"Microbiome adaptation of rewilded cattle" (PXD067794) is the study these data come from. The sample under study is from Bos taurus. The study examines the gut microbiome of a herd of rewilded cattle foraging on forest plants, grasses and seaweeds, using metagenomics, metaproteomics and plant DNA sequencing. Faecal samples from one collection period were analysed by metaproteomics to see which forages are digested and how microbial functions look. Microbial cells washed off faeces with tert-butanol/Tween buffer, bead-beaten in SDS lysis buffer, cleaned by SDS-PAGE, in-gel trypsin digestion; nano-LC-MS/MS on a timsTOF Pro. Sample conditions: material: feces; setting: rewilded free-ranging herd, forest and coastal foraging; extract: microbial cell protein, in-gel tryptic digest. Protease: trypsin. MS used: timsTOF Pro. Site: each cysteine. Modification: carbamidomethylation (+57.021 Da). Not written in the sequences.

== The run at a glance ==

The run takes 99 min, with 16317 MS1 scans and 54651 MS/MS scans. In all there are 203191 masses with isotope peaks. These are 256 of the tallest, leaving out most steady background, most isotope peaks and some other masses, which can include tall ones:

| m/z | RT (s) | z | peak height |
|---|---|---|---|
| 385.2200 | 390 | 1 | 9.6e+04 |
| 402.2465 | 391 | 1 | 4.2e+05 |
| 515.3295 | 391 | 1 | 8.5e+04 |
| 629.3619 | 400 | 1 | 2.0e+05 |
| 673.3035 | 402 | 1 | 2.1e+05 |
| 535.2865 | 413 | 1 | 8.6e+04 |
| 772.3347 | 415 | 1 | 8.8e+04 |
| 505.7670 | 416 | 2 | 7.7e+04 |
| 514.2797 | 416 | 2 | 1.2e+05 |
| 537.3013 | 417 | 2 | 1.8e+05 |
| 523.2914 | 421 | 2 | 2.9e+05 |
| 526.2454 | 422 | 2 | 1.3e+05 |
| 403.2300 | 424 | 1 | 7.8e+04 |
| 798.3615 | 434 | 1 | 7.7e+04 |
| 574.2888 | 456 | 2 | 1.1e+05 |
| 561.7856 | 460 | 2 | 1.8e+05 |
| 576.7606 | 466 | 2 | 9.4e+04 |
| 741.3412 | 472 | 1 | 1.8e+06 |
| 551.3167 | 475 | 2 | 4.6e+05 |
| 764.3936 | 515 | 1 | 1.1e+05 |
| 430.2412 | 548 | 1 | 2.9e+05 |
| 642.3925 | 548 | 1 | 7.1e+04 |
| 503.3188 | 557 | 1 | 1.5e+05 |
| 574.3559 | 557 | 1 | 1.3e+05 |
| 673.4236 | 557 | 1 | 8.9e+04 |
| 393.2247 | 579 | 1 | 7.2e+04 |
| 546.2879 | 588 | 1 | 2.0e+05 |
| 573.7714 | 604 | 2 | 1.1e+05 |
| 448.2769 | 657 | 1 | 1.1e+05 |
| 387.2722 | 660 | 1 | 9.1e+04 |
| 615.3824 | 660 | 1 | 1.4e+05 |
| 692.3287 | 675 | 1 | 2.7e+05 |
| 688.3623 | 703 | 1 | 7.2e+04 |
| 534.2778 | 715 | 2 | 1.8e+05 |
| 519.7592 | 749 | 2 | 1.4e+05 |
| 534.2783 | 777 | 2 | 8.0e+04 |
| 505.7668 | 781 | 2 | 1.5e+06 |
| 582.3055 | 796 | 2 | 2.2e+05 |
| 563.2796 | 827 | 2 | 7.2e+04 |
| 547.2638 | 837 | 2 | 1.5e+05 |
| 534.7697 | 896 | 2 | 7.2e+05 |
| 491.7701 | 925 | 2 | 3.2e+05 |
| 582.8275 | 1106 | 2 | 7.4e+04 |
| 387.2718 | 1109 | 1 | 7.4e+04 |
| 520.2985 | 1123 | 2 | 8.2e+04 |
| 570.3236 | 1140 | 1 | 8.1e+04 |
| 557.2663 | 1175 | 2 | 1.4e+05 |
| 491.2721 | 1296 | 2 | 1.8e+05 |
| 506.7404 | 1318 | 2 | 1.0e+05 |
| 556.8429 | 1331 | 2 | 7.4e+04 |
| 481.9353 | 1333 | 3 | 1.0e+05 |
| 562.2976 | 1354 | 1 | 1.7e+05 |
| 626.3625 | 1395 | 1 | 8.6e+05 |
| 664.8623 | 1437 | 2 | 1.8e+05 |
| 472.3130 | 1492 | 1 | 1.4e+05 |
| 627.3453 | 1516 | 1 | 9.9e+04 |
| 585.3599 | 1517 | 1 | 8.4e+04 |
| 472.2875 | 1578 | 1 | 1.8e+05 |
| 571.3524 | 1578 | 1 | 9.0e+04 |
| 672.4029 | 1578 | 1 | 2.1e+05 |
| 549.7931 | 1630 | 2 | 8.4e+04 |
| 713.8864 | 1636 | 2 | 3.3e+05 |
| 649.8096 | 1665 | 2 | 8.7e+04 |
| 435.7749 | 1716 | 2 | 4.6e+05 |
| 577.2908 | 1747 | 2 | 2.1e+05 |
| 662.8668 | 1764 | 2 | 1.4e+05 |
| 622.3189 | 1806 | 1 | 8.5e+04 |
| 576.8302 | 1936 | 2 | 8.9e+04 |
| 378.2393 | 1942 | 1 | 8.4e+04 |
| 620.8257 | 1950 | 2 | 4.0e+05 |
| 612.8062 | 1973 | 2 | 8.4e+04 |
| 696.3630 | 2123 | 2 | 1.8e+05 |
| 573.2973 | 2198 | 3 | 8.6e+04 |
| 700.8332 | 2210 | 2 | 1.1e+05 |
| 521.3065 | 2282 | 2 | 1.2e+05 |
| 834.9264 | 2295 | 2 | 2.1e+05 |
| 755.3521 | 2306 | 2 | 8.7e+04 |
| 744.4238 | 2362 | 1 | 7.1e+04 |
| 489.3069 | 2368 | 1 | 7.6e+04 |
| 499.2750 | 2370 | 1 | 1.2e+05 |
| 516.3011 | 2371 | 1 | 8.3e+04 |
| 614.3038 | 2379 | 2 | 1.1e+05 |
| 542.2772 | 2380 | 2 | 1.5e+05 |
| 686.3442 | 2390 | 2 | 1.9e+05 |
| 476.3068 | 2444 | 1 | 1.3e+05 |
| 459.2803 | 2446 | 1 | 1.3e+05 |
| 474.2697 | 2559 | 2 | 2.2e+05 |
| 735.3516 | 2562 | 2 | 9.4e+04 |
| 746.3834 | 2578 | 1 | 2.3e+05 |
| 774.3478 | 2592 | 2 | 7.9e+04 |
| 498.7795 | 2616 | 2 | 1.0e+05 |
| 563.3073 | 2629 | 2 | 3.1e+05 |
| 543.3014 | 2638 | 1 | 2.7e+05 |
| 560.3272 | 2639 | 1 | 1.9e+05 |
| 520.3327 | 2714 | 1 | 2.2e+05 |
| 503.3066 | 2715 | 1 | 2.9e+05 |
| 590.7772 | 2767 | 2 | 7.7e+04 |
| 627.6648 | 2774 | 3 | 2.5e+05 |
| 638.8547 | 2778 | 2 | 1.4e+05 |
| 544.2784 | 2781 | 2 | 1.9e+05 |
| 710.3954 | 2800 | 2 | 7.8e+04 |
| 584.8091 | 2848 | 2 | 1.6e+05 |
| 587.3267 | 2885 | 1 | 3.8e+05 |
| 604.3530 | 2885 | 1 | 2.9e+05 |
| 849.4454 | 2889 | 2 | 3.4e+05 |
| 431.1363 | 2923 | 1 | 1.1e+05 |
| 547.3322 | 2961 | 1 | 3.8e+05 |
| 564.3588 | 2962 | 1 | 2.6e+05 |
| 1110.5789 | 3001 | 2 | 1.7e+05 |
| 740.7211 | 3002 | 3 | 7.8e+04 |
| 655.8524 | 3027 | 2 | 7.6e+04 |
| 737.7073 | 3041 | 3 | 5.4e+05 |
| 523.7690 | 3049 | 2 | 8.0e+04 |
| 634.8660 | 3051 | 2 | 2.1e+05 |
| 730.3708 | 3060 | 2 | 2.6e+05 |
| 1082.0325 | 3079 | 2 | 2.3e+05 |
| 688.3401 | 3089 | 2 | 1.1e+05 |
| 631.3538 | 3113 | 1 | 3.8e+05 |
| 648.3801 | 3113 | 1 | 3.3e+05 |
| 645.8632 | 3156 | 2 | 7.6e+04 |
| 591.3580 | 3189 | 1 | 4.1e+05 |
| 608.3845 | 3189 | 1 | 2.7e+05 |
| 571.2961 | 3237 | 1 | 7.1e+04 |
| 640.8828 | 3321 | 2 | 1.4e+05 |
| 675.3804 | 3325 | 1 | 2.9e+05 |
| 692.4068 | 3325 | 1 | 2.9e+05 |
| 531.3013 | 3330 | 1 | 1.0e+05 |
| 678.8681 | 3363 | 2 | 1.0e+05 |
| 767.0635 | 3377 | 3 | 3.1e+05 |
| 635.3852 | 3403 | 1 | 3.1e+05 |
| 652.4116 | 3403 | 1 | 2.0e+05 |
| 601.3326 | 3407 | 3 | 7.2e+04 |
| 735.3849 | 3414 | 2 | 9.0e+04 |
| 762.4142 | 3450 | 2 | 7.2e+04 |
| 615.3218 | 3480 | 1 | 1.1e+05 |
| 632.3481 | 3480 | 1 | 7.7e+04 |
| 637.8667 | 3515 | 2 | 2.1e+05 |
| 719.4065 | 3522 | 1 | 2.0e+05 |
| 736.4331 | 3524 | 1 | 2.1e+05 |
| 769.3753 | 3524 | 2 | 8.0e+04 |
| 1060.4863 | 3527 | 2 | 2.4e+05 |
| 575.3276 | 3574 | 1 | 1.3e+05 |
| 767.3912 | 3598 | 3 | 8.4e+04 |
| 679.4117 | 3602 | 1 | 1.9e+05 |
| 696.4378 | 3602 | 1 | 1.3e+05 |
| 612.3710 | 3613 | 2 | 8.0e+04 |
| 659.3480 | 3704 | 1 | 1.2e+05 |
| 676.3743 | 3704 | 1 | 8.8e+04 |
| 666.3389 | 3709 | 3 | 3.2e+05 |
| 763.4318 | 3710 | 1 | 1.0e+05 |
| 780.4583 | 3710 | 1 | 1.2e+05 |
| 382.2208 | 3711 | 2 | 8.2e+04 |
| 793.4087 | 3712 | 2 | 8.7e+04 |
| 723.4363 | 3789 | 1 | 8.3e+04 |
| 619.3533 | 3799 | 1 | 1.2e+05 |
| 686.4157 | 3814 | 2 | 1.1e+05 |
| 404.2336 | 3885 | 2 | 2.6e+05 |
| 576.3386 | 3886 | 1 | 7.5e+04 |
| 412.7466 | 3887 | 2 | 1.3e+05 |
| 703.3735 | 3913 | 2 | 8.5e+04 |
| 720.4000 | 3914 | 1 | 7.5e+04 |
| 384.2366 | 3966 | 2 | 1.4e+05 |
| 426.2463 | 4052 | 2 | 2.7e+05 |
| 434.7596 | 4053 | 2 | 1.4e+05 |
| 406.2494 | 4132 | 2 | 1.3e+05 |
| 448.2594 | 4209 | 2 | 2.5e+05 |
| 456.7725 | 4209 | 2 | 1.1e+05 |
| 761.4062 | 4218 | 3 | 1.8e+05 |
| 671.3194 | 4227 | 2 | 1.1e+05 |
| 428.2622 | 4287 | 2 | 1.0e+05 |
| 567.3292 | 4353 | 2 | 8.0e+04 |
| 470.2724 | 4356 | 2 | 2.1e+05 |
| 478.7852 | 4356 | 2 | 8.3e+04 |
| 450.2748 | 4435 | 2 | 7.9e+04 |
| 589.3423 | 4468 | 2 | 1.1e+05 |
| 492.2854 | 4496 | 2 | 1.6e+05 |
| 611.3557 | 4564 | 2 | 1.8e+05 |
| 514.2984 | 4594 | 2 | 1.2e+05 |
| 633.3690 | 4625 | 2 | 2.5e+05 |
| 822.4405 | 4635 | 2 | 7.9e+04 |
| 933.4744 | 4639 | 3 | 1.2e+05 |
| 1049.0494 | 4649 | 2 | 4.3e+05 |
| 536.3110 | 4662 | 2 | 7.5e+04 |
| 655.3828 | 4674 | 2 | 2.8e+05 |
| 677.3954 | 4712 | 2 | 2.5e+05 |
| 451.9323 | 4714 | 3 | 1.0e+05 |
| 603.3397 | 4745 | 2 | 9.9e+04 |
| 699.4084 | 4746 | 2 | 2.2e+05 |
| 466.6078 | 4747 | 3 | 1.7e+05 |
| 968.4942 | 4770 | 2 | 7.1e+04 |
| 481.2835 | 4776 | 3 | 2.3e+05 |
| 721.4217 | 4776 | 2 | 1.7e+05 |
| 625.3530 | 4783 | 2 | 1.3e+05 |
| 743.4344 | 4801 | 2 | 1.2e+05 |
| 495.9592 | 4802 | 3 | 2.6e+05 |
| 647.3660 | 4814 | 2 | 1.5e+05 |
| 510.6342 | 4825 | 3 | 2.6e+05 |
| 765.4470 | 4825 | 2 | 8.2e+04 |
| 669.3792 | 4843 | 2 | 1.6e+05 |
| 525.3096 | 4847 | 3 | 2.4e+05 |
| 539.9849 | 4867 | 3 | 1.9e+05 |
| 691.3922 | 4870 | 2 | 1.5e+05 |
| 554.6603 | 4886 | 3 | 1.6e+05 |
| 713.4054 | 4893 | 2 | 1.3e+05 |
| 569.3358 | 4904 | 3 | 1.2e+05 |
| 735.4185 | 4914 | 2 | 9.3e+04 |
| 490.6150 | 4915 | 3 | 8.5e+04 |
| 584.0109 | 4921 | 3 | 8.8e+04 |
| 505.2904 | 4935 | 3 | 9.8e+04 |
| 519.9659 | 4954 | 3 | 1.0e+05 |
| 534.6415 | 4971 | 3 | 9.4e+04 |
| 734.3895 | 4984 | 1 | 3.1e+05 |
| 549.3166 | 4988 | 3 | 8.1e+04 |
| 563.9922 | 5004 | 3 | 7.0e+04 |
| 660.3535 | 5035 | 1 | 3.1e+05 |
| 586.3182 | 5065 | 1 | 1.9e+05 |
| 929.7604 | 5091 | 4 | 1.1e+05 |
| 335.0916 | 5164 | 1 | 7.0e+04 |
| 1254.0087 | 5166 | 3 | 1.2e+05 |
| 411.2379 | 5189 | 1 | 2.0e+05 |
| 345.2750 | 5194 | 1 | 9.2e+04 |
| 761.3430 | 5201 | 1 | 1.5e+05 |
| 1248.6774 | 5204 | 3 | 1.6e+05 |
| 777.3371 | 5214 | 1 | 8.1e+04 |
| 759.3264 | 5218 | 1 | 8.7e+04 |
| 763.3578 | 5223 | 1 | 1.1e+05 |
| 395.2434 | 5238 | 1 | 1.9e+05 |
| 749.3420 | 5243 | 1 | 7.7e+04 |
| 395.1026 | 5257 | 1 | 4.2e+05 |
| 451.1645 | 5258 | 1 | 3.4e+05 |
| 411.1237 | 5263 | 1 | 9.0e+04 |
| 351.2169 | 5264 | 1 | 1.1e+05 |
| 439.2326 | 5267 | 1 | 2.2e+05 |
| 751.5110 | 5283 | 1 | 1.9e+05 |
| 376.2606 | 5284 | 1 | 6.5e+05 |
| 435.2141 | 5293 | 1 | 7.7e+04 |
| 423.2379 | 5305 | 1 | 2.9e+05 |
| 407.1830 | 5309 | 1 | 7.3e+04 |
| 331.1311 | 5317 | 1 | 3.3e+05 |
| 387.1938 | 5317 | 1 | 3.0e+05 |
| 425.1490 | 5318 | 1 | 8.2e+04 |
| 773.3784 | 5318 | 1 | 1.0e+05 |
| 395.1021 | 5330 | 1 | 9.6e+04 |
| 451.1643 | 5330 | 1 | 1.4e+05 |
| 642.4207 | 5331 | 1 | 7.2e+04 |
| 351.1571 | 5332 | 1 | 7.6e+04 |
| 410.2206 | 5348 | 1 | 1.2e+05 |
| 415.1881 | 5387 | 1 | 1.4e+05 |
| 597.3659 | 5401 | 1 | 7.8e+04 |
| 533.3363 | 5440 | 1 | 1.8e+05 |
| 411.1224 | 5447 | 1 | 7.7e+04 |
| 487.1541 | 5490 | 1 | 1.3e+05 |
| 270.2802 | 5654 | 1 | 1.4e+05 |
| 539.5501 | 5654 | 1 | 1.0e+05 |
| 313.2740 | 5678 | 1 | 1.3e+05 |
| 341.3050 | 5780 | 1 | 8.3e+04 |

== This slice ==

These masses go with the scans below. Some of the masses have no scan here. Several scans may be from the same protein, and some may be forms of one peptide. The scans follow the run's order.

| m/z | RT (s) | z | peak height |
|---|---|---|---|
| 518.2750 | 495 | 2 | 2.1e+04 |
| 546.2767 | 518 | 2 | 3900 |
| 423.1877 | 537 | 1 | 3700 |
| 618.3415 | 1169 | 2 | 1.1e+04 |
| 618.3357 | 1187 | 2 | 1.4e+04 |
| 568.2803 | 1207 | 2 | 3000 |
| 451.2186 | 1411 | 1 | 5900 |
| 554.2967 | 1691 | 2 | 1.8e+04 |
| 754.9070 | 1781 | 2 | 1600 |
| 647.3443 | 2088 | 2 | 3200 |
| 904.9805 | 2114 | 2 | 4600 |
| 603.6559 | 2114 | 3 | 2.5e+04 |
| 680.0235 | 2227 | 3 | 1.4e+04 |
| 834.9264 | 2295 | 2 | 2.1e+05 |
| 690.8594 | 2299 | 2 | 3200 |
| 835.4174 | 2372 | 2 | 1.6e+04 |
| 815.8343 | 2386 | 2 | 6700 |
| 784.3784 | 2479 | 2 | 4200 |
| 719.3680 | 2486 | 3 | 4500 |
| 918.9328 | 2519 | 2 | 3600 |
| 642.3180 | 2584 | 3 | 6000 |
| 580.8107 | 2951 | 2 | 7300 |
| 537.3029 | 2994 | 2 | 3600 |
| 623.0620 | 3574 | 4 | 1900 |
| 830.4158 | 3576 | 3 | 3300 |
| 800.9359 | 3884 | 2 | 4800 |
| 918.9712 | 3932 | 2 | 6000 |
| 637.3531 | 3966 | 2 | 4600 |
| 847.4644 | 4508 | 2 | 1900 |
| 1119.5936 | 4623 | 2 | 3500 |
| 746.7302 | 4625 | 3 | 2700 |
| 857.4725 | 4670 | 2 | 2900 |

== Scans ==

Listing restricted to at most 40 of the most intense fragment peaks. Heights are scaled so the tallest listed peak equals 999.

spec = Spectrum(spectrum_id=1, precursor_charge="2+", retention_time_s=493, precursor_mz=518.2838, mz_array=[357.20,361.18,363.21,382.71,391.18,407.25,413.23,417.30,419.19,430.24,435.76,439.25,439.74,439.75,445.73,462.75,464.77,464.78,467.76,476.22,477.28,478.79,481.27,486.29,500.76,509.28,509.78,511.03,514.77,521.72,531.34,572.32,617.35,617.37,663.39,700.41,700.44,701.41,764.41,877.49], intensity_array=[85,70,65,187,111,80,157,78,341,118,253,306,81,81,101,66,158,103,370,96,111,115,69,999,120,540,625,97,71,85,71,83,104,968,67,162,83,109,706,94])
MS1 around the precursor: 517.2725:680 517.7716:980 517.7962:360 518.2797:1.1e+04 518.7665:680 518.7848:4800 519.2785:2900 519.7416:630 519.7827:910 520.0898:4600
Peptide: TGLM[+15.9949]SNIRK [secure, 98%]
Source protein: BPI fold containing family A, member 2C (BSP30C, Q0PH99)
Ions assigned: [(382.71, "y6++"), (407.25, "y7-CH4SO++"), (419.19, "b4"), (430.24, "y7-H2O++"), (435.76, "y8-CH4SO++"), (439.25, "y7++"), (467.76, "y8++"), (486.29, "parent-CH4SO++"), (509.28, "parent-H2O++"), (509.78, "parent-NH3++"), (617.37, "y5"), (700.41, "y6-CH4SO"), (764.41, "y6"), (877.49, "y7")]

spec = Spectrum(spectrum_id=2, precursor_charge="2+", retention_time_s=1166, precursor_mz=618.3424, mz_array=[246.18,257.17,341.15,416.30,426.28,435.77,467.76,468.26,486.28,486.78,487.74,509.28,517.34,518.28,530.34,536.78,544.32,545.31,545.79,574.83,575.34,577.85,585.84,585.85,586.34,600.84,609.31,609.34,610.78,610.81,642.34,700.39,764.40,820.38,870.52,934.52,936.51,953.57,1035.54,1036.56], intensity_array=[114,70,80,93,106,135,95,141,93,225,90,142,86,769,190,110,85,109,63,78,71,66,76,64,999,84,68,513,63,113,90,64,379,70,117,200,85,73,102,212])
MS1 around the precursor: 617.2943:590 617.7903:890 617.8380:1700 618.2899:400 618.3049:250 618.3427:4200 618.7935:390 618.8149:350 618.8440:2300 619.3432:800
Peptide: SLTGLM[+15.9949]SNIRK [secure, 99%]
Source protein: BPI fold containing family A, member 2C (BSP30C, Q0PH99)
Ions assigned: [(416.30, "y3"), (467.76, "y8++"), (486.28, "y9-CH4SO++"), (509.28, "y9-H2O++"), (518.28, "y9++"), (530.34, "y4"), (536.78, "b10-NH3++"), (574.83, "y10++"), (586.34, "parent-CH4SO++"), (609.34, "parent-H2O++"), (642.34, "b7-CH4SO"), (764.40, "y6"), (820.38, "b8"), (870.52, "y8-CH4SO"), (934.52, "y8")]

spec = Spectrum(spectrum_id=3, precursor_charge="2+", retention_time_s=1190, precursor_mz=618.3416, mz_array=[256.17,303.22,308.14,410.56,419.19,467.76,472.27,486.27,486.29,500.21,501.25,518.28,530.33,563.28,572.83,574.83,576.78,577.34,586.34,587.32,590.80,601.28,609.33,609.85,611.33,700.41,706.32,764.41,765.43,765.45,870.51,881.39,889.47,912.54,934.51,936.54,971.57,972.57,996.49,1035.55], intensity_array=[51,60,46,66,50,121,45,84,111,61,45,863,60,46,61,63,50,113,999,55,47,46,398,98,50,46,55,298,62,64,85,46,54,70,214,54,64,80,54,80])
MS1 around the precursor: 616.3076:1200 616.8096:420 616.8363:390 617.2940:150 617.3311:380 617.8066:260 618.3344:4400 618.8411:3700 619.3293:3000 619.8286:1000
The same precursor as scan 2 and at about the same time. The peaks in common include scan 2's y4, y6, y8, y8++, y9++ and y10++.
Peptide: SLTGLM[+15.9949]SNIRK [secure, 99%]
Source protein: BPI fold containing family A, member 2C (BSP30C, Q0PH99)
Ions assigned: [(303.22, "y2"), (419.19, "int(TGLM[+15.9949])"), (467.76, "y8++"), (472.27, "b5"), (486.29, "y9-CH4SO++"), (518.28, "y9++"), (530.33, "y4"), (574.83, "y10++"), (586.34, "parent-CH4SO++"), (609.33, "parent-H2O++"), (764.41, "y6"), (870.51, "y8-CH4SO"), (934.51, "y8"), (971.57, "y9-CH4SO"), (1035.55, "y9")]

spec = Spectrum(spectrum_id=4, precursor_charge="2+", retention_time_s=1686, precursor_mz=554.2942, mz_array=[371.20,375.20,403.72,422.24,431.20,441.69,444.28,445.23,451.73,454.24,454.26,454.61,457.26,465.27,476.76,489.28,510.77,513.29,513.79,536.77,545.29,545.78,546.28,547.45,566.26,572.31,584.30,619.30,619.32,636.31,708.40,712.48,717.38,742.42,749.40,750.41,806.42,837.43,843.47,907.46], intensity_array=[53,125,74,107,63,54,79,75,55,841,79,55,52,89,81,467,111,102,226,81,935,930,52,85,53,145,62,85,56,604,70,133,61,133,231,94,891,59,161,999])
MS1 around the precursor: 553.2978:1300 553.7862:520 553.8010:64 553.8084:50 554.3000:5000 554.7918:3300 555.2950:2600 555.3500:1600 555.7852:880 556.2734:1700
Against scan 3, the neutral mass is about 128.09 Da lighter. Moved by the same mass, divided by the ion's charge: that scan's y6 to 636.31 (y5 here), y8 to 806.42 (y7 here), y9 to 907.46 (y8 here), y9++ to 454.24 (y8++ here), y10++ to 510.77 (y9++ here).
Peptide: SLTGLM[+15.9949]SNIR [secure, 99%]
Source protein: BPI fold containing family A, member 2C (BSP30C, Q0PH99)
Ions assigned: [(375.20, "y6++"), (422.24, "y8-CH4SO++"), (445.23, "y8-H2O++"), (454.24, "y8++"), (454.26, "b5-H2O"), (489.28, "y4"), (510.77, "y9++"), (545.29, "parent-H2O++"), (545.78, "parent-NH3++"), (572.31, "y5-CH4SO"), (636.31, "y5"), (742.42, "y7-CH4SO"), (749.40, "y6"), (806.42, "y7"), (843.47, "y8-CH4SO"), (907.46, "y8")]

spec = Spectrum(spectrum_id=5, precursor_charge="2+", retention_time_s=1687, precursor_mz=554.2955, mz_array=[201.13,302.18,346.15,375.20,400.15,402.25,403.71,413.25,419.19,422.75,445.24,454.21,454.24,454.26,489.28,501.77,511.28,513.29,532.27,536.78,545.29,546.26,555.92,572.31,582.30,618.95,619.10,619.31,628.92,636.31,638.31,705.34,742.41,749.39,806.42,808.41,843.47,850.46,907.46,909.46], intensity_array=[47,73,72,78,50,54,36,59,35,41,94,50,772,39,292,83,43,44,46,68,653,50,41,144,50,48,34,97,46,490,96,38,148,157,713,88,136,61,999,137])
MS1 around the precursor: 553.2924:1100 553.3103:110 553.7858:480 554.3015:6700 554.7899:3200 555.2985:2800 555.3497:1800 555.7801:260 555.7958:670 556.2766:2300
Same precursor as scan 4 and at about the same time. The peaks in common include that scan's y4, y5, y6, y6++, y7, y8 and y8++.
Peptide: SLTGLM[+15.9949]SNIR [secure, 99%]
Source protein: BPI fold containing family A, member 2C (BSP30C, Q0PH99)
Ions assigned: [(201.13, "b2"), (302.18, "b3"), (375.20, "y6++"), (402.25, "y3"), (403.71, "y7++"), (419.19, "int(TGLM[+15.9949])"), (445.24, "y8-H2O++"), (454.24, "y8++"), (454.26, "b5-H2O"), (489.28, "y4"), (501.77, "y9-H2O++"), (545.29, "parent-H2O++"), (572.31, "y5-CH4SO"), (619.31, "b6"), (636.31, "y5"), (742.41, "y7-CH4SO"), (749.39, "y6"), (806.42, "y7"), (907.46, "y8")]

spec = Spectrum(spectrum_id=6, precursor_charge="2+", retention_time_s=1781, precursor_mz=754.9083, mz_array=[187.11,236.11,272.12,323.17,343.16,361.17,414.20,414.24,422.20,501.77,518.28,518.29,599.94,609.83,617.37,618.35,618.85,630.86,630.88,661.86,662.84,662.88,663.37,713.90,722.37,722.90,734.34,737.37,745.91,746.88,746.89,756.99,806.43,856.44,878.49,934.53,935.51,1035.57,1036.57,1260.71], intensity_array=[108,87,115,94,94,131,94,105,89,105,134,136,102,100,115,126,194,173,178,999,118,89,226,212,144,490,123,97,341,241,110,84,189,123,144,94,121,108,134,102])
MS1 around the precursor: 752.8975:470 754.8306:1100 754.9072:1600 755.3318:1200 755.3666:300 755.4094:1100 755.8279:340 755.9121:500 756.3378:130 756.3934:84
Peptide: SVSSLTGLM[+15.9949]SNIRK [favoured, 75%]; or something unlisted [outside chance, 25%]
Source protein: BPI fold containing family A, member 2C (BSP30C, Q0PH99), if the peptide is right
Ions assigned: [(343.16, "b4-H2O"), (361.17, "b4"), (518.28, "y9++"), (609.83, "y11-NH3++"), (617.37, "y5"), (618.35, "y11++"), (661.86, "y12++"), (722.90, "parent-CH4SO++"), (745.91, "parent-H2O++"), (1035.57, "y9"), (1036.57, "y9 13C")]

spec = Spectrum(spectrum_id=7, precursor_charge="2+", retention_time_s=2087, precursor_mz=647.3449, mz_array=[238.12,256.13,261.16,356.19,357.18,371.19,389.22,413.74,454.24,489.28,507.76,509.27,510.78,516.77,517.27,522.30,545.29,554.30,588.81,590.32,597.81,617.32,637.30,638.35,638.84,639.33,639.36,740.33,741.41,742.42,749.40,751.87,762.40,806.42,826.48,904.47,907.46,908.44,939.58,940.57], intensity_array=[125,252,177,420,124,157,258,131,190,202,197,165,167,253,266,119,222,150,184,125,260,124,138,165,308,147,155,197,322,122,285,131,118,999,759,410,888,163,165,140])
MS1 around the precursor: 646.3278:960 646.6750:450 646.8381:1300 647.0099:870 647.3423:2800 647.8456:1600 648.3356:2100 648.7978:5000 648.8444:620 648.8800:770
Compared with scan 5, this peptide measures about 186.10 Da heavier. The peaks in common include scan 5's y4, y6, y7, y8 and y8++.
Peptide: VSSLTGLM[+15.9949]SNIR [secure, 99%]
Source protein: BPI fold containing family A, member 2C (BSP30C, Q0PH99)
Ions assigned: [(256.13, "b3-H2O"), (454.24, "y8++"), (489.28, "y4"), (510.78, "y9++"), (522.30, "y10-CH4SO++"), (545.29, "b6"), (554.30, "y10++"), (588.81, "y11-H2O++"), (597.81, "y11++"), (638.35, "parent-H2O++"), (742.42, "y7-CH4SO"), (749.40, "y6"), (806.42, "y7"), (907.46, "y8")]

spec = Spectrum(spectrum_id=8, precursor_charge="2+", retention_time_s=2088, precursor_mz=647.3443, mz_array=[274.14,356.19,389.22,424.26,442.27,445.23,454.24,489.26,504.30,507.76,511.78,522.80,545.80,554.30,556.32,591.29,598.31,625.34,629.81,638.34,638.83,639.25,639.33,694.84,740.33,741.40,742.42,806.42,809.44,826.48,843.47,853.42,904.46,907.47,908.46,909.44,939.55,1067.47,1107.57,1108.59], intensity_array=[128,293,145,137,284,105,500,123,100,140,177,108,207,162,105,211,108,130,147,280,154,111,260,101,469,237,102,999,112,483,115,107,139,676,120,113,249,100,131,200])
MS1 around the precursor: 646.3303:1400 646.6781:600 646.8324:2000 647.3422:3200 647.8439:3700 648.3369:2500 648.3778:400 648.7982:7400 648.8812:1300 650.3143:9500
Peptide: VSSLTGLM[+15.9949]SNIR [uncertain, 50%]; or something unlisted [uncertain, 50%]
Source protein: BPI fold containing family A, member 2C (BSP30C, Q0PH99), if the peptide is right
Ions assigned: [(274.14, "b3"), (445.23, "y8-H2O++"), (454.24, "y8++"), (554.30, "y10++"), (638.34, "parent-H2O++"), (638.83, "parent-NH3++"), (742.42, "y7-CH4SO"), (806.42, "y7"), (843.47, "y8-CH4SO"), (907.47, "y8"), (1107.57, "y10")]

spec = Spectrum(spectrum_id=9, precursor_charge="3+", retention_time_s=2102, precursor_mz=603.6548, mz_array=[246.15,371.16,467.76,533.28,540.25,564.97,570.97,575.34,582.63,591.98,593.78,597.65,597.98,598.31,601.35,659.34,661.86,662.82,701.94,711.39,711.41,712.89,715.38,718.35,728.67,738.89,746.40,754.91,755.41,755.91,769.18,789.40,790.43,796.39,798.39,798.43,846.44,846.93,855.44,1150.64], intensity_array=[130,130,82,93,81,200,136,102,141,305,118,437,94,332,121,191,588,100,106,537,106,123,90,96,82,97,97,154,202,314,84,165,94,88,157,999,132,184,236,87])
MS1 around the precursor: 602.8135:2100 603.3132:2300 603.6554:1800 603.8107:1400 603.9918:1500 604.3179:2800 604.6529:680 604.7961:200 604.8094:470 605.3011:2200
Peptide: VNSSVSSLTGLM[+15.9949]SNIRK [probable, 90%]
Source protein: BPI fold containing family A, member 2C (BSP30C, Q0PH99)
Ions assigned: [(371.16, "b4-NH3"), (467.76, "y8++"), (597.65, "parent-H2O+++"), (597.98, "parent-NH3+++"), (661.86, "y12++"), (711.39, "y13++"), (746.40, "y6-H2O"), (754.91, "y14++"), (755.41, "y14++ 13C"), (755.91, "y14++ 13C2"), (798.43, "y15++"), (846.44, "y16-H2O++"), (846.93, "y16-NH3++"), (855.44, "y16++")]

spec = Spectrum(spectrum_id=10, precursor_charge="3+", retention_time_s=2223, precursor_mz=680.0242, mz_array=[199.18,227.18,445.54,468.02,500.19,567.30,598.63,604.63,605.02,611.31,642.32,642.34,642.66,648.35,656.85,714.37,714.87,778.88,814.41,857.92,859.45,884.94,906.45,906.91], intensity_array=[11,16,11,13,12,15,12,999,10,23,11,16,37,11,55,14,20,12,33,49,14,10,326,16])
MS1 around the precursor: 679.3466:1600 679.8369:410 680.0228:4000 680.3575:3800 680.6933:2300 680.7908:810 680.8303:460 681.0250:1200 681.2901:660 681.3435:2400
Peptide: IIPSAEDPSQDIVERNVR [probable, 90%]
Source protein: Joining chain of multimeric IgA and IgM (JCHAIN, A0AAA9SFD8)
Ions assigned: [(227.18, "b2"), (604.63, "y16+++"), (656.85, "y11++"), (714.37, "y12++"), (714.87, "y12++ 13C"), (778.88, "y13++"), (814.41, "y14++"), (857.92, "y15++"), (906.45, "y16++")]

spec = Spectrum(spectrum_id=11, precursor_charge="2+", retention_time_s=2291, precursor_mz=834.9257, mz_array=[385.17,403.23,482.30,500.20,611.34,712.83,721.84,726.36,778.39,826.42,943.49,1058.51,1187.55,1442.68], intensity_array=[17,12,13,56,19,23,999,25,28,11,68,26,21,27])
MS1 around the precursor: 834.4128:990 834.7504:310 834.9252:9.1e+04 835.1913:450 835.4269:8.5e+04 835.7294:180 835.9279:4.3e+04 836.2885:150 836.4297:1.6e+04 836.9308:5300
Peptide: IIPSAEDPSQDIVER [probable, 90%]
Source protein: Joining chain of multimeric IgA and IgM (JCHAIN, A0AAA9SFD8)
Ions assigned: [(385.17, "int(PSAE)"), (403.23, "y3"), (482.30, "b5"), (500.20, "int(PSAED)"), (611.34, "b6"), (712.83, "y13-H2O++"), (721.84, "y13++"), (726.36, "b7"), (778.39, "y14++"), (826.42, "parent-NH3++"), (943.49, "y8"), (1058.51, "y9"), (1187.55, "y10"), (1442.68, "y13")]

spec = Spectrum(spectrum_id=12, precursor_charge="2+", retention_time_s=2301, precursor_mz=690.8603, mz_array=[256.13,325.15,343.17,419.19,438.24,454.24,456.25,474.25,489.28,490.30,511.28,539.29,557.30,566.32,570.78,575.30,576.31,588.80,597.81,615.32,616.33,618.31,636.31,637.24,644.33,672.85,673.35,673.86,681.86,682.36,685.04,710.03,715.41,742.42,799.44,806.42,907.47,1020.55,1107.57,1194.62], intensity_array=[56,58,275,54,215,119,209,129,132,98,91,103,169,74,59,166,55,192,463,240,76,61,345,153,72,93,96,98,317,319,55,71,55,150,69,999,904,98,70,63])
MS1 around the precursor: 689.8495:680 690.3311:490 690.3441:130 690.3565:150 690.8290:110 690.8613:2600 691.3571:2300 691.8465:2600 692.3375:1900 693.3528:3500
Relative to scan 7, this peptide measures about 87.03 Da heavier. Recurring here: that scan's y4, y7, y8, y8++ and y11++.
Peptide: SVSSLTGLM[+15.9949]SNIR [secure, 99%]
Source protein: BPI fold containing family A, member 2C (BSP30C, Q0PH99)
Ions assigned: [(256.13, "b3-H2O"), (454.24, "y8++"), (456.25, "b5-H2O"), (474.25, "b5"), (489.28, "y4"), (557.30, "b6-H2O"), (575.30, "b6"), (588.80, "y11-H2O++"), (597.81, "y11++"), (618.31, "y5-H2O"), (636.31, "y5"), (681.86, "parent-H2O++"), (682.36, "parent-NH3++"), (742.42, "y7-CH4SO"), (806.42, "y7"), (907.47, "y8"), (1020.55, "y9"), (1107.57, "y10"), (1194.62, "y11")]

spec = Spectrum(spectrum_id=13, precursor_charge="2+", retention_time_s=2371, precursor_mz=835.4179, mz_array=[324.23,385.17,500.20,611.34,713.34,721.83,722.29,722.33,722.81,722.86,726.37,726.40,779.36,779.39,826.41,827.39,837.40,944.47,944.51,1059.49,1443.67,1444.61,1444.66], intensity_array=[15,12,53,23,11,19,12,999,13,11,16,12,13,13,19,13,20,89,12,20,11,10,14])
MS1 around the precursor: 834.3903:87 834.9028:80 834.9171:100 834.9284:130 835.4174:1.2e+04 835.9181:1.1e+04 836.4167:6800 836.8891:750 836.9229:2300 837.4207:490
Compared with scan 11, this peptide measures about 0.98 Da heavier. Shared peaks include scan 11's b6 and b7. Shifted by that mass, divided by the ion's charge: that scan's y8 to 944.47, y9 to 1059.49, y13 to 1443.67, y13++ to 722.33.
Peptide: IIPSAEDPSQ[+0.9840]DIVER [favoured, 75%]; or something unlisted [outside chance, 25%]
Source protein: Joining chain of multimeric IgA and IgM (JCHAIN, A0AAA9SFD8), if the peptide is right
Ions assigned: [(324.23, "b3"), (385.17, "int(PSAE)"), (500.20, "int(PSAED)"), (611.34, "b6"), (713.34, "y13-H2O++"), (722.33, "y13++"), (726.37, "b7"), (826.41, "parent-H2O++"), (944.47, "y8"), (1059.49, "y9"), (1443.67, "y13"), (1444.66, "y13 13C")]

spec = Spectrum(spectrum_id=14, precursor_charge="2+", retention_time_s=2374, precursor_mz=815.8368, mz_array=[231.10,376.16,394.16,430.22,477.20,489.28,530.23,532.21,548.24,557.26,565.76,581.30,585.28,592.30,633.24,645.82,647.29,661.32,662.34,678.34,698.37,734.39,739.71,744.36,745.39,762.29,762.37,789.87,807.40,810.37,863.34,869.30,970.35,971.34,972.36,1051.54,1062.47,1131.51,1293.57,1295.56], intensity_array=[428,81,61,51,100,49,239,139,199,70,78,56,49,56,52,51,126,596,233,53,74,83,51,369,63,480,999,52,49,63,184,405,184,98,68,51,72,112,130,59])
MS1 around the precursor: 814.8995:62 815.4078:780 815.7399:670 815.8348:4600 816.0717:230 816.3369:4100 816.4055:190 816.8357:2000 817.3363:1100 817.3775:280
Peptide: M[+15.9949]VETALTP[+15.9949]DSCYPD [favoured, 70%]; or something unlisted [outside chance, 30%]
Source protein: Joining chain of multimeric IgA and IgM (JCHAIN, A0AAA9SFD8), if the peptide is right
Ions assigned: [(231.10, "y2"), (376.16, "b3"), (394.16, "y3"), (477.20, "b4"), (530.23, "b5-H2O"), (548.24, "b5"), (661.32, "b6"), (698.37, "b7-CH4SO"), (744.36, "b7-H2O"), (762.37, "b7"), (869.30, "y7"), (970.35, "y8")]

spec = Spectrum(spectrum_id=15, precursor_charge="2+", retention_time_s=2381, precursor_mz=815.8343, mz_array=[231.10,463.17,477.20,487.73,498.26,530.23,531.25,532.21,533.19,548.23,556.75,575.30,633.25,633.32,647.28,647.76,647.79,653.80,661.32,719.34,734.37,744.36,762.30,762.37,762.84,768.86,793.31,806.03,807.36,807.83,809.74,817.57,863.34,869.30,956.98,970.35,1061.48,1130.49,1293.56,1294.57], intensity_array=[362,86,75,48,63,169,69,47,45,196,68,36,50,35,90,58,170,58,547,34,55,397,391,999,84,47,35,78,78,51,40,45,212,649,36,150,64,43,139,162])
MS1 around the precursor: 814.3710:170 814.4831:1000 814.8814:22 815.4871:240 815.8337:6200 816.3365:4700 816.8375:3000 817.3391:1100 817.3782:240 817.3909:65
Peptide: no confident match

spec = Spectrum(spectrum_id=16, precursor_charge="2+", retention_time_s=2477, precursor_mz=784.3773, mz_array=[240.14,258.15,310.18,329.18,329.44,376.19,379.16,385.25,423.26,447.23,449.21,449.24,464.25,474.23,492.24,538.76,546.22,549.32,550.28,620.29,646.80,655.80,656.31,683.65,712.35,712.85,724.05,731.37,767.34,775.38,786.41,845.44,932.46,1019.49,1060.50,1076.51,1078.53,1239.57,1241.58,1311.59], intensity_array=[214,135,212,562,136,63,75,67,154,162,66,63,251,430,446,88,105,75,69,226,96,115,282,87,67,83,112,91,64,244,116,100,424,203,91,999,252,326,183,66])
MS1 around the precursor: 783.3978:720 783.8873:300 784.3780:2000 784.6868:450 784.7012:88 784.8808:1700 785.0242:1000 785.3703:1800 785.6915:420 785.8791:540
Peptide: GSIAYGSSCYVLYK [secure, 99%]
Source protein: Regenerating islet-derived 3 gamma (REG3G, Q3ZCJ9)
Ions assigned: [(240.14, "b3-H2O"), (258.15, "b3"), (310.18, "y2"), (329.18, "b4"), (379.16, "int(AYGS)"), (423.26, "y3"), (464.25, "a5"), (474.23, "b5-H2O"), (492.24, "b5"), (538.76, "y9++"), (620.29, "y10++"), (646.80, "y11-H2O++"), (655.80, "y11++"), (712.35, "y12++"), (712.85, "y12++ 13C"), (775.38, "parent-H2O++"), (845.44, "y6"), (932.46, "y7"), (1019.49, "y8"), (1076.51, "y9"), (1239.57, "y10")]

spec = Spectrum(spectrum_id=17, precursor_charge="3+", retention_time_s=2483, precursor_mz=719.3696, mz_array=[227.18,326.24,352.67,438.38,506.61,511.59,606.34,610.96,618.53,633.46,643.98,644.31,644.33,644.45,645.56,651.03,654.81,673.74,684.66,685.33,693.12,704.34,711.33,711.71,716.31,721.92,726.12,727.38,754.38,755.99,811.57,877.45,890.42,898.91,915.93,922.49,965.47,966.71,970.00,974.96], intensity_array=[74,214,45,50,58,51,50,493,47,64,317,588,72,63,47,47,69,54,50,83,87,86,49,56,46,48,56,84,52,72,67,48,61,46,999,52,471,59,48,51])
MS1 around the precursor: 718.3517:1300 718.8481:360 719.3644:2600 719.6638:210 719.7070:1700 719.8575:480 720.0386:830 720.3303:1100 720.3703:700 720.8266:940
Peptide: none found

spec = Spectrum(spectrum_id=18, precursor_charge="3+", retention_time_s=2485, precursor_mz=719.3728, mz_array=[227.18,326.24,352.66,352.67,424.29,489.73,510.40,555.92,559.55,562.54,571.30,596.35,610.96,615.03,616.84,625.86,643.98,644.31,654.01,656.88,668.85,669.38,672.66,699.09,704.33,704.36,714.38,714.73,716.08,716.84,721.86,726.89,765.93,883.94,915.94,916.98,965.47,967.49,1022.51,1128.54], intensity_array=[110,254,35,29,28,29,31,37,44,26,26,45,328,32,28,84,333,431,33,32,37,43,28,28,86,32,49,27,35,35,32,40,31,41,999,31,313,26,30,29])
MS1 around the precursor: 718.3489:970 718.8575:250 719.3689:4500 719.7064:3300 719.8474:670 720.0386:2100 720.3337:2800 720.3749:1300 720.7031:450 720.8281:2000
Peptide: IIVPLNSREN[+0.9840]ISDPTSPM[+15.9949]R [uncertain, 40%]; or IIVPLN[+0.9840]SRENISDPTSPM[+15.9949]R [outside chance, 20%]; or IIVPLN[+0.9840]SRENISDP[+15.9949]TSPMR [outside chance, 5%]; or IIVPLN[+0.9840]SRENISDPTSP[+15.9949]MR [outside chance, 5%]; or something unlisted [outside chance, 30%]
The doubt is over which residue is modified.
Source protein: Joining chain of multimeric IgA and IgM (JCHAIN, A0AAA9SFD8), if the peptide is right
Ions assigned (first sequence): [(227.18, "b2"), (326.24, "b3"), (352.67, "y6++"), (610.96, "y16+++"), (625.86, "b11++"), (643.98, "y17+++"), (644.31, "y17+++ 13C"), (669.38, "b12++"), (726.89, "b13++"), (883.94, "y16-CH4SO++"), (915.94, "y16++"), (965.47, "y17++")]

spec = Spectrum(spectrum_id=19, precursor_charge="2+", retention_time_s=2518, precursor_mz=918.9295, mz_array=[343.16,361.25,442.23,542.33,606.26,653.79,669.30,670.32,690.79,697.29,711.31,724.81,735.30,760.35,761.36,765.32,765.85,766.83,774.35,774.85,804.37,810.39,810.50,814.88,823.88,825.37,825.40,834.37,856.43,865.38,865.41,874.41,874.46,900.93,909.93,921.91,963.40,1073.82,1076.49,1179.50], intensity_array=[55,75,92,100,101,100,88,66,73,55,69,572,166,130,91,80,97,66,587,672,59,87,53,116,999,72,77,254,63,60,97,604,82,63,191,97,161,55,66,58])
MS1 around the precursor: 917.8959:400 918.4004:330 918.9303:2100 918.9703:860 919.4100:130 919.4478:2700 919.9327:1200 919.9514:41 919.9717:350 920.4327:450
Peptide: KCDTTEVELEDQVVTA [secure, 99%]
Source protein: Joining chain of multimeric IgA and IgM (JCHAIN, A0AAA9SFD8)
Ions assigned: [(343.16, "int(DQV)"), (442.23, "int(DQVV)"), (606.26, "b5"), (724.81, "b12++"), (735.30, "b6"), (761.36, "y7"), (774.35, "b13++"), (774.85, "b13++ 13C"), (814.88, "b14-H2O++"), (823.88, "b14++"), (834.37, "b7"), (856.43, "y8-H2O"), (865.41, "b15-H2O++"), (874.41, "b15++"), (874.46, "y8"), (909.93, "parent-H2O++"), (963.40, "b8"), (1076.49, "b9")]

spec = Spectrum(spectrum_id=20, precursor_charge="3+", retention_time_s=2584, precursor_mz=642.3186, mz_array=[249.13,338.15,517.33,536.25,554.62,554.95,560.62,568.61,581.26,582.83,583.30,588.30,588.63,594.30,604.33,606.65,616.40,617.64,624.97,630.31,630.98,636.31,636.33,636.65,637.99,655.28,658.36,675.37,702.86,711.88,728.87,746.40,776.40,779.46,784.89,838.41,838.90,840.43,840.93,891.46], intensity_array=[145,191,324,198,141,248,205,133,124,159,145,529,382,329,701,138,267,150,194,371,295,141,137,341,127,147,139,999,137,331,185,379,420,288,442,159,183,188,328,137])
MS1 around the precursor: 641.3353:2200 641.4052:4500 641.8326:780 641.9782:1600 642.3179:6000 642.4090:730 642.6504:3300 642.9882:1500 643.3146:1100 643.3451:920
Peptide: GSTQEEEKGAEYVASVLK [probable, 90%]
Source protein: Scinderin (SCIN, Q28046)
Ions assigned: [(517.33, "y5"), (560.62, "y15+++"), (582.83, "y11++"), (594.30, "y16+++"), (616.40, "y6"), (636.65, "parent-NH3+++"), (655.28, "b12++"), (702.86, "y13-H2O++"), (711.88, "y13++"), (776.40, "y14++"), (779.46, "y7"), (840.43, "y15++"), (840.93, "y15++ 13C")]

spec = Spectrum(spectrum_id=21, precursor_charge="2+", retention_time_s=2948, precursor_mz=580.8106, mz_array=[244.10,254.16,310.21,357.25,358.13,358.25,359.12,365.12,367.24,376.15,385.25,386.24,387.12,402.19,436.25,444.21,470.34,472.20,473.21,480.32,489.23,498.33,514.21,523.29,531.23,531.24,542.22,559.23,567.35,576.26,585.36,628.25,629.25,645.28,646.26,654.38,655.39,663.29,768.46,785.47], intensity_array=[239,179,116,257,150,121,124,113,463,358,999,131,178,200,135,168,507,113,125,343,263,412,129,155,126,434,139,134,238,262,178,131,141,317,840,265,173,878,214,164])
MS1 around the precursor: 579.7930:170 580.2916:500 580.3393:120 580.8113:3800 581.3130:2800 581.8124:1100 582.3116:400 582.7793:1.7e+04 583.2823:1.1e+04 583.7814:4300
Peptide: IGTIISSLNEN [secure, 99%]
Source protein: BPI fold containing family A, member 2C (BSP30C, Q0PH99)
Ions assigned: [(244.10, "y2-H2O"), (357.25, "a4"), (358.13, "y3-H2O"), (359.12, "y3-NH3"), (367.24, "b4-H2O"), (376.15, "y3"), (385.25, "b4"), (444.21, "int(SLNE)"), (470.34, "a5"), (472.20, "y4-NH3"), (480.32, "b5-H2O"), (489.23, "y4"), (498.33, "b5"), (559.23, "y5-NH3"), (567.35, "b6-H2O"), (576.26, "y5"), (585.36, "b6"), (645.28, "y6-H2O"), (646.26, "y6-NH3"), (654.38, "b7-H2O"), (663.29, "y6"), (785.47, "b8")]

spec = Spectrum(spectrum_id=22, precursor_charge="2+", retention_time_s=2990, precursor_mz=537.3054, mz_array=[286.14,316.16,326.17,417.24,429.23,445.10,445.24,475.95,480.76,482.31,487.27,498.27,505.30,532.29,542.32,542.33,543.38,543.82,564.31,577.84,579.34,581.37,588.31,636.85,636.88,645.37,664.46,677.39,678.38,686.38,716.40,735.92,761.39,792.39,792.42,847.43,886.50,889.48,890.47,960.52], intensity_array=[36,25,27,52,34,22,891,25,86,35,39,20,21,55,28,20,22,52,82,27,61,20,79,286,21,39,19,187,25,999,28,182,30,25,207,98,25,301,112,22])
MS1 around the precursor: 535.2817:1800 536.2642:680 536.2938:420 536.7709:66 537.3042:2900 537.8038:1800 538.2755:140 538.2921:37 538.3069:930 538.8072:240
Peptide: LLSDLLPM[+15.9949]R [probable, 90%]
Source protein: Broad substrate specificity ATP-binding cassette transporter ABCG2 (ABCG2, Q4GZT4)
Ions assigned: [(429.23, "b4"), (480.76, "y8++"), (532.29, "y4"), (542.32, "b5"), (581.37, "y5-CH4SO"), (645.37, "y5"), (847.43, "y7"), (960.52, "y8")]

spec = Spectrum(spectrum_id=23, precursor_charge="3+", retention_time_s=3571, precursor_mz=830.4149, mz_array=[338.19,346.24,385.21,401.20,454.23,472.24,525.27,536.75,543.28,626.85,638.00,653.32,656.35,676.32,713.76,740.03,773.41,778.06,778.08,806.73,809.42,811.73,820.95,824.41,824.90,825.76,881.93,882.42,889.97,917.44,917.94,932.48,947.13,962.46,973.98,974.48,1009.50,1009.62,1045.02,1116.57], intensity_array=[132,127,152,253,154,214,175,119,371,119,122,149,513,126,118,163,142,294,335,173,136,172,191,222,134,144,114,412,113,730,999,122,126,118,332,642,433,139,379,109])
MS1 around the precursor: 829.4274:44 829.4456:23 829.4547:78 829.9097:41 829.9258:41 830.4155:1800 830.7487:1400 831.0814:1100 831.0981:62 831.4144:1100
Peptide: ASLEAAIADAEQRGEM[+15.9949]AVKDAQAK [probable, 90%]
Source protein: Keratin, type II cytoskeletal 8 (KRT8, P05786) (or a close relative)
Ions assigned: [(385.21, "int(LEAA)"), (401.20, "b4"), (454.23, "b5-H2O"), (472.24, "b5"), (525.27, "b6-H2O"), (543.28, "b6"), (656.35, "b7"), (740.03, "y21+++"), (806.73, "y23+++"), (824.41, "y15++"), (881.93, "y16++"), (917.44, "y17++"), (917.94, "y17++ 13C"), (973.98, "y18++"), (974.48, "y18++ 13C"), (1009.50, "y19++"), (1045.02, "y20++")]

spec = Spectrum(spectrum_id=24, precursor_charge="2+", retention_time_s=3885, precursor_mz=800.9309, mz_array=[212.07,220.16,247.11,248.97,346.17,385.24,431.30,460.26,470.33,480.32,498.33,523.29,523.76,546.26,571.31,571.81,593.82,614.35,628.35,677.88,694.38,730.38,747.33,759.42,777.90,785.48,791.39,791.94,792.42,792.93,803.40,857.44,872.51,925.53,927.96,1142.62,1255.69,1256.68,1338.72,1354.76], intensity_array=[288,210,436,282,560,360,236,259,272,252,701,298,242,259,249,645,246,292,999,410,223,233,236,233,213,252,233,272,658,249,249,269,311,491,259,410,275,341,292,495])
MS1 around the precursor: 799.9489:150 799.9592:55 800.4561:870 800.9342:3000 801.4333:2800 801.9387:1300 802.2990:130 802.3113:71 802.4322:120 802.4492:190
Compared with scan 21, this peptide measures about 440.24 Da heavier. Recurring here: scan 21's b4, b5 and b8.
Peptide: IGTIISSLNENLVNN [probable, 90%]
Source protein: BPI fold containing family A, member 2C (BSP30C, Q0PH99)
Ions assigned: [(247.11, "y2"), (346.17, "y3"), (385.24, "b4"), (470.33, "a5"), (480.32, "b5-H2O"), (498.33, "b5"), (785.48, "b8"), (791.94, "parent-H2O++"), (792.42, "parent-NH3++"), (1142.62, "b11"), (1255.69, "b12"), (1354.76, "b13")]

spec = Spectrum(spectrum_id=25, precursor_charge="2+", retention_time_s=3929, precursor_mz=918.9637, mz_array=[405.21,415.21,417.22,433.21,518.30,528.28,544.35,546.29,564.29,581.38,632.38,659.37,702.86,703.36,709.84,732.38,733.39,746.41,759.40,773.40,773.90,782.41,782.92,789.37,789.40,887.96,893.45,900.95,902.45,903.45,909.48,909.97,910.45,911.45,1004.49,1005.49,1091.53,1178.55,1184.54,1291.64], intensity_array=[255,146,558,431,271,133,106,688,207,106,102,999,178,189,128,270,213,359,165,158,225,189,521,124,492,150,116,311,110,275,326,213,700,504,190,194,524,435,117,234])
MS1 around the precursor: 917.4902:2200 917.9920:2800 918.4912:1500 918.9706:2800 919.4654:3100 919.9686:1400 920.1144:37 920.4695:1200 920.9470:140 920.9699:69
Peptide: no confident match

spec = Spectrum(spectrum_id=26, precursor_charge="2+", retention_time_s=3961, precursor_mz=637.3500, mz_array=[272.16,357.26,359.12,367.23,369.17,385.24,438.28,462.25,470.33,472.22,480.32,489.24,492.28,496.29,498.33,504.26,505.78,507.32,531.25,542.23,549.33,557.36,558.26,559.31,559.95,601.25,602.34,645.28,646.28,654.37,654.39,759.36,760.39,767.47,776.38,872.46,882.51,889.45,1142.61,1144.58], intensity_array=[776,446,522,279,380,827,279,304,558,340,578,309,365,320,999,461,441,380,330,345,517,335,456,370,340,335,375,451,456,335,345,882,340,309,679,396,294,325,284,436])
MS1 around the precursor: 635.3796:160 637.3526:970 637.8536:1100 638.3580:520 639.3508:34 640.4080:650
Relative to scan 21, this peptide measures about 113.08 Da heavier. Recurring here: scan 21's b4 and b5. Shifted by that mass: that scan's y3 to 489.24 (y4 here), y6 to 776.38 (y7 here).
Peptide: IGTIISSLNENL [favoured, 75%]; or something unlisted [outside chance, 25%]
Source protein: BPI fold containing family A, member 2C (BSP30C, Q0PH99), if the peptide is right
Ions assigned: [(272.16, "b3"), (367.23, "b4-H2O"), (385.24, "b4"), (470.33, "a5"), (480.32, "b5-H2O"), (489.24, "y4"), (498.33, "b5"), (654.39, "b7-H2O"), (759.36, "y7-NH3"), (767.47, "b8-H2O"), (776.38, "y7"), (889.45, "y8"), (1142.61, "b11")]

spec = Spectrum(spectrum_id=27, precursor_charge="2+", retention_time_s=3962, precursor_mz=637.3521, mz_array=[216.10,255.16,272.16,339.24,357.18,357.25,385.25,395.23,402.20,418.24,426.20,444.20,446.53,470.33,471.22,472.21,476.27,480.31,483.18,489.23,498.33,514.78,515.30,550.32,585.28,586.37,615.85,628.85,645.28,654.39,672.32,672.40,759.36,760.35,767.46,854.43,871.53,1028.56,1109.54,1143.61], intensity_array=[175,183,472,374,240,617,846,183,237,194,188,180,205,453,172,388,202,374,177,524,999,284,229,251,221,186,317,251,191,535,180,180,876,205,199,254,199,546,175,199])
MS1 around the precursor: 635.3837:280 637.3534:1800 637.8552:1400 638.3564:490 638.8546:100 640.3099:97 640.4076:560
Against scan 21, the neutral mass is about 113.08 Da heavier. Shared peaks include that scan's b4 and b5. Moved by the same mass: that scan's y3 to 489.23 (y4 here).
Peptide: IGTIISSLNENL [secure, 99%]
Source protein: BPI fold containing family A, member 2C (BSP30C, Q0PH99)
Ions assigned: [(272.16, "b3"), (357.18, "y3-H2O"), (385.25, "b4"), (402.20, "int(SSLN)"), (471.22, "y4-H2O"), (472.21, "y4-NH3"), (480.31, "b5-H2O"), (489.23, "y4"), (498.33, "b5"), (585.28, "y5-NH3"), (654.39, "b7-H2O"), (672.32, "y6-NH3"), (672.40, "b7"), (759.36, "y7-NH3"), (767.46, "b8-H2O"), (1028.56, "b10")]

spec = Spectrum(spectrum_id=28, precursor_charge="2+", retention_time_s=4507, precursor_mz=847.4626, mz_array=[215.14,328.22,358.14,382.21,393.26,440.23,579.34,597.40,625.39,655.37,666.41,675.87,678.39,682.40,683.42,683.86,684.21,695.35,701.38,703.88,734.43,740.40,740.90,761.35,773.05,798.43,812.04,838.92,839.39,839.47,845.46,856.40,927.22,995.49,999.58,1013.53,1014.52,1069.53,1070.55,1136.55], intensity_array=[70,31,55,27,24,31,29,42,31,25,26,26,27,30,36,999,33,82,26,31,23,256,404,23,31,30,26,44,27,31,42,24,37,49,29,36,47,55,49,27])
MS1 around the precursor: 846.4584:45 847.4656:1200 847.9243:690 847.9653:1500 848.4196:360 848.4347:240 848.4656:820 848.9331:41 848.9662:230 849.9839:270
Peptide: not identified

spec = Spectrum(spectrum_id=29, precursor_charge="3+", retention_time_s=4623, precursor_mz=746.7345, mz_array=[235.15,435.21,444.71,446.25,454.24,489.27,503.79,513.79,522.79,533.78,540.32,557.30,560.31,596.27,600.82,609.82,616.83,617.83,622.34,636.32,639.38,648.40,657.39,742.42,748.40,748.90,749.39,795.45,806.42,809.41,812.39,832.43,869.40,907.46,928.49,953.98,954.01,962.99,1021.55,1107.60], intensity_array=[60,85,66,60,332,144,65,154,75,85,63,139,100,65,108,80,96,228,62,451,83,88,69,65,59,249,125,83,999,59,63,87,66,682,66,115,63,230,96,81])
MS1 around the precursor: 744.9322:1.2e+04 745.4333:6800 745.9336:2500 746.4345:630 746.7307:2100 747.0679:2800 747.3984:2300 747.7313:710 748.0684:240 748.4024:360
Compared with scan 12, this peptide measures about 857.48 Da heavier. The peaks in common include scan 12's y4, y5, y7, y8 and y8++.
Peptide: ISLPFVNSSVSSLTGLM[+15.9949]SNIR [probable, 90%]
Source protein: BPI fold containing family A, member 2C (BSP30C, Q0PH99)
Ions assigned: [(454.24, "y8++"), (489.27, "y4"), (540.32, "b5-H2O"), (636.32, "y5"), (639.38, "b6-H2O"), (657.39, "b6"), (742.42, "y7-CH4SO"), (749.39, "y6"), (806.42, "y7"), (832.43, "y16-NH3++"), (907.46, "y8"), (928.49, "b9-NH3"), (953.98, "y18-H2O++"), (962.99, "y18++"), (1107.60, "y10")]

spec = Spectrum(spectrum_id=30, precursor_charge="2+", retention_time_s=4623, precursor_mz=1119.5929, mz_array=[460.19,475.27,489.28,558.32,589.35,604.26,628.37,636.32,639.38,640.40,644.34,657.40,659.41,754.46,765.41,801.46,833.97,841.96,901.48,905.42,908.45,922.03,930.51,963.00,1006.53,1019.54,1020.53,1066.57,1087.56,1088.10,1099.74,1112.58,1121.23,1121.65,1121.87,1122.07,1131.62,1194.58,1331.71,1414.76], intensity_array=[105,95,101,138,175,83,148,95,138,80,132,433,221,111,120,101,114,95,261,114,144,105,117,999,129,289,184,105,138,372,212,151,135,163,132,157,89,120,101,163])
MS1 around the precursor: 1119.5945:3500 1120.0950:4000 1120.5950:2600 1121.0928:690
Same neutral mass as scan 29, at another charge and at about the same time. Shared peaks include that scan's b6, y4, y5 and y18++.
Peptide: ISLPFVNSSVSSLTGLM[+15.9949]SNIR [probable, 90%]
Source protein: BPI fold containing family A, member 2C (BSP30C, Q0PH99)
Ions assigned: [(489.28, "y4"), (558.32, "b5"), (636.32, "y5"), (639.38, "b6-H2O"), (657.40, "b6"), (963.00, "y18++"), (1019.54, "y19++"), (1131.62, "b11"), (1331.71, "b13"), (1414.76, "b14-H2O")]

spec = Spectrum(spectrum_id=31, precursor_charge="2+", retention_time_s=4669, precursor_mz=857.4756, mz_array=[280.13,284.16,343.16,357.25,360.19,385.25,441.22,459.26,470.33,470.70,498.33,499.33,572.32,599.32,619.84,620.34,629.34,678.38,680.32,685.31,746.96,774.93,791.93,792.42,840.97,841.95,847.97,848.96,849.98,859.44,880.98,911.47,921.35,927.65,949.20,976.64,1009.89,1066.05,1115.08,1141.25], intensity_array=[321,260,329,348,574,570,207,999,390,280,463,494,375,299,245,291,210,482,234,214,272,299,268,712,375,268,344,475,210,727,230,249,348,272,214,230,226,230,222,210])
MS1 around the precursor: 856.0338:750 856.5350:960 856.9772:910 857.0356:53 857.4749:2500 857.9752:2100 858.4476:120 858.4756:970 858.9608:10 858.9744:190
Against scan 24, this peptide measures about 113.09 Da heavier. The peaks in common include that scan's b4 and b5. Moved by the same mass: scan 24's y2 to 360.19 (y3 here), y3 to 459.26 (y4 here).
Peptide: IGTIISSLNENLVNNL [favoured, 75%]; or something unlisted [outside chance, 25%]
Source protein: BPI fold containing family A, member 2C (BSP30C, Q0PH99), if the peptide is right
Ions assigned: [(343.16, "y3-NH3"), (357.25, "a4"), (360.19, "y3"), (385.25, "b4"), (459.26, "y4"), (470.33, "a5"), (498.33, "b5"), (848.96, "parent-NH3++"), (911.47, "y8-H2O")]

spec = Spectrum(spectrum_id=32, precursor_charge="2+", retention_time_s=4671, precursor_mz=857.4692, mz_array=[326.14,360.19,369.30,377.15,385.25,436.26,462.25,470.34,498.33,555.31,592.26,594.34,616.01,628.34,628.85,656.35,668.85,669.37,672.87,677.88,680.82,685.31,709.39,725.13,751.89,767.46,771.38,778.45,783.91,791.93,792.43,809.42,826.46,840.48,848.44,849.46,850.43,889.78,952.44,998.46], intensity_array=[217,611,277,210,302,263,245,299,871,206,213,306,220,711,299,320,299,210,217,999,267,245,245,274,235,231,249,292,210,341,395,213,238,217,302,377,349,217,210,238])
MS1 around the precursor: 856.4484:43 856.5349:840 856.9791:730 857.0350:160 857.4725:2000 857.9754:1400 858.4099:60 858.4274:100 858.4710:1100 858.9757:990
Relative to scan 24, the neutral mass is about 113.08 Da heavier. Shared peaks include scan 24's b4 and b5. Shifted by that mass: scan 24's y2 to 360.19 (y3 here).
Peptide: IGTIISSLNENLVNNL [uncertain, 60%]; or something unlisted [uncertain, 40%]
Source protein: BPI fold containing family A, member 2C (BSP30C, Q0PH99), if the peptide is right
Ions assigned: [(360.19, "y3"), (385.25, "b4"), (470.34, "a5"), (498.33, "b5"), (555.31, "y5-NH3"), (669.37, "y6-NH3"), (767.46, "b8-H2O")]

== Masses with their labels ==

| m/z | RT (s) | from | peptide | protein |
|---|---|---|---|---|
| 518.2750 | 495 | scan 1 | TGLM[+15.9949]SNIRK | BSP30C |
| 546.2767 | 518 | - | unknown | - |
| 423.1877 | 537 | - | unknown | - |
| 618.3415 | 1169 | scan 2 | SLTGLM[+15.9949]SNIRK | BSP30C |
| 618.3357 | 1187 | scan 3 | SLTGLM[+15.9949]SNIRK | BSP30C |
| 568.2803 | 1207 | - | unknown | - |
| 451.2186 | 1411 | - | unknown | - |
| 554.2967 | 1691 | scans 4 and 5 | SLTGLM[+15.9949]SNIR | BSP30C |
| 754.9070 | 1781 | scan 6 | SVSSLTGLM[+15.9949]SNIRK (uncertain) | BSP30C, if the peptide is right |
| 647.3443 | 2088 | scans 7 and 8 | VSSLTGLM[+15.9949]SNIR | BSP30C |
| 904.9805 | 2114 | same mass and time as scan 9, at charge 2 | VNSSVSSLTGLM[+15.9949]SNIRK | BSP30C |
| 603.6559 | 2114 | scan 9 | VNSSVSSLTGLM[+15.9949]SNIRK | BSP30C |
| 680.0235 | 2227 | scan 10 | IIPSAEDPSQDIVERNVR | JCHAIN |
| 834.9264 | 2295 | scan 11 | IIPSAEDPSQDIVER | JCHAIN |
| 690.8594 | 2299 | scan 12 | SVSSLTGLM[+15.9949]SNIR | BSP30C |
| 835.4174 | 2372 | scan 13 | IIPSAEDPSQ[+0.9840]DIVER (uncertain) | JCHAIN, if the peptide is right |
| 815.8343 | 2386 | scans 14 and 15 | M[+15.9949]VETALTP[+15.9949]DSCYPD (uncertain) | JCHAIN, if the peptide is right |
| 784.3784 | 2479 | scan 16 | GSIAYGSSCYVLYK | REG3G |
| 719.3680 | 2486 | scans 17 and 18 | IIVPLNSREN[+0.9840]ISDPTSPM[+15.9949]R (only a guess) | JCHAIN, if the peptide is right |
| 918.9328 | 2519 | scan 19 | KCDTTEVELEDQVVTA | JCHAIN |
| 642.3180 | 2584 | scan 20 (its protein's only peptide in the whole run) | GSTQEEEKGAEYVASVLK | SCIN (rests on one peptide) |
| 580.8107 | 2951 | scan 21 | IGTIISSLNEN | BSP30C |
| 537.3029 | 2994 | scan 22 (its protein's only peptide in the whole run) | LLSDLLPM[+15.9949]R | ABCG2 (rests on one peptide) |
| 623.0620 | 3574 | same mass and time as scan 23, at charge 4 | ASLEAAIADAEQRGEM[+15.9949]AVKDAQAK | KRT8 (or a close relative) |
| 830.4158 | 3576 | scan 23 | ASLEAAIADAEQRGEM[+15.9949]AVKDAQAK | KRT8 (or a close relative) |
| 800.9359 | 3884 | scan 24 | IGTIISSLNENLVNN | BSP30C |
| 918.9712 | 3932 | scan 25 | unknown | - |
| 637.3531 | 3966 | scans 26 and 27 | IGTIISSLNENL | BSP30C |
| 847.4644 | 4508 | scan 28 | unknown | - |
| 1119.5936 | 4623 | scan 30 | ISLPFVNSSVSSLTGLM[+15.9949]SNIR | BSP30C |
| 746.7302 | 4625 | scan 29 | ISLPFVNSSVSSLTGLM[+15.9949]SNIR | BSP30C |
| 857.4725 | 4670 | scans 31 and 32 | IGTIISSLNENLVNNL (uncertain) | BSP30C, if the peptide is right |

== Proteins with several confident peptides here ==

- Scans 1, 2, 3, 4, 5, 7, 9, 12, 21, 24, 27, 29 and 30: 10 peptides of BPI fold containing family A, member 2C (BSP30C, Q0PH99). These scans cover residues 180-201 and 223-237 of its 251 residues. Scans 6, 8, 26, 31 and 32 may belong here too.
- Scans 10, 11 and 19: 3 peptides of Joining chain of multimeric IgA and IgM (JCHAIN, A0AAA9SFD8). These scans cover residues 101-118 and 150-165 of its 214 residues. Scans 13, 14 and 18 may belong here too.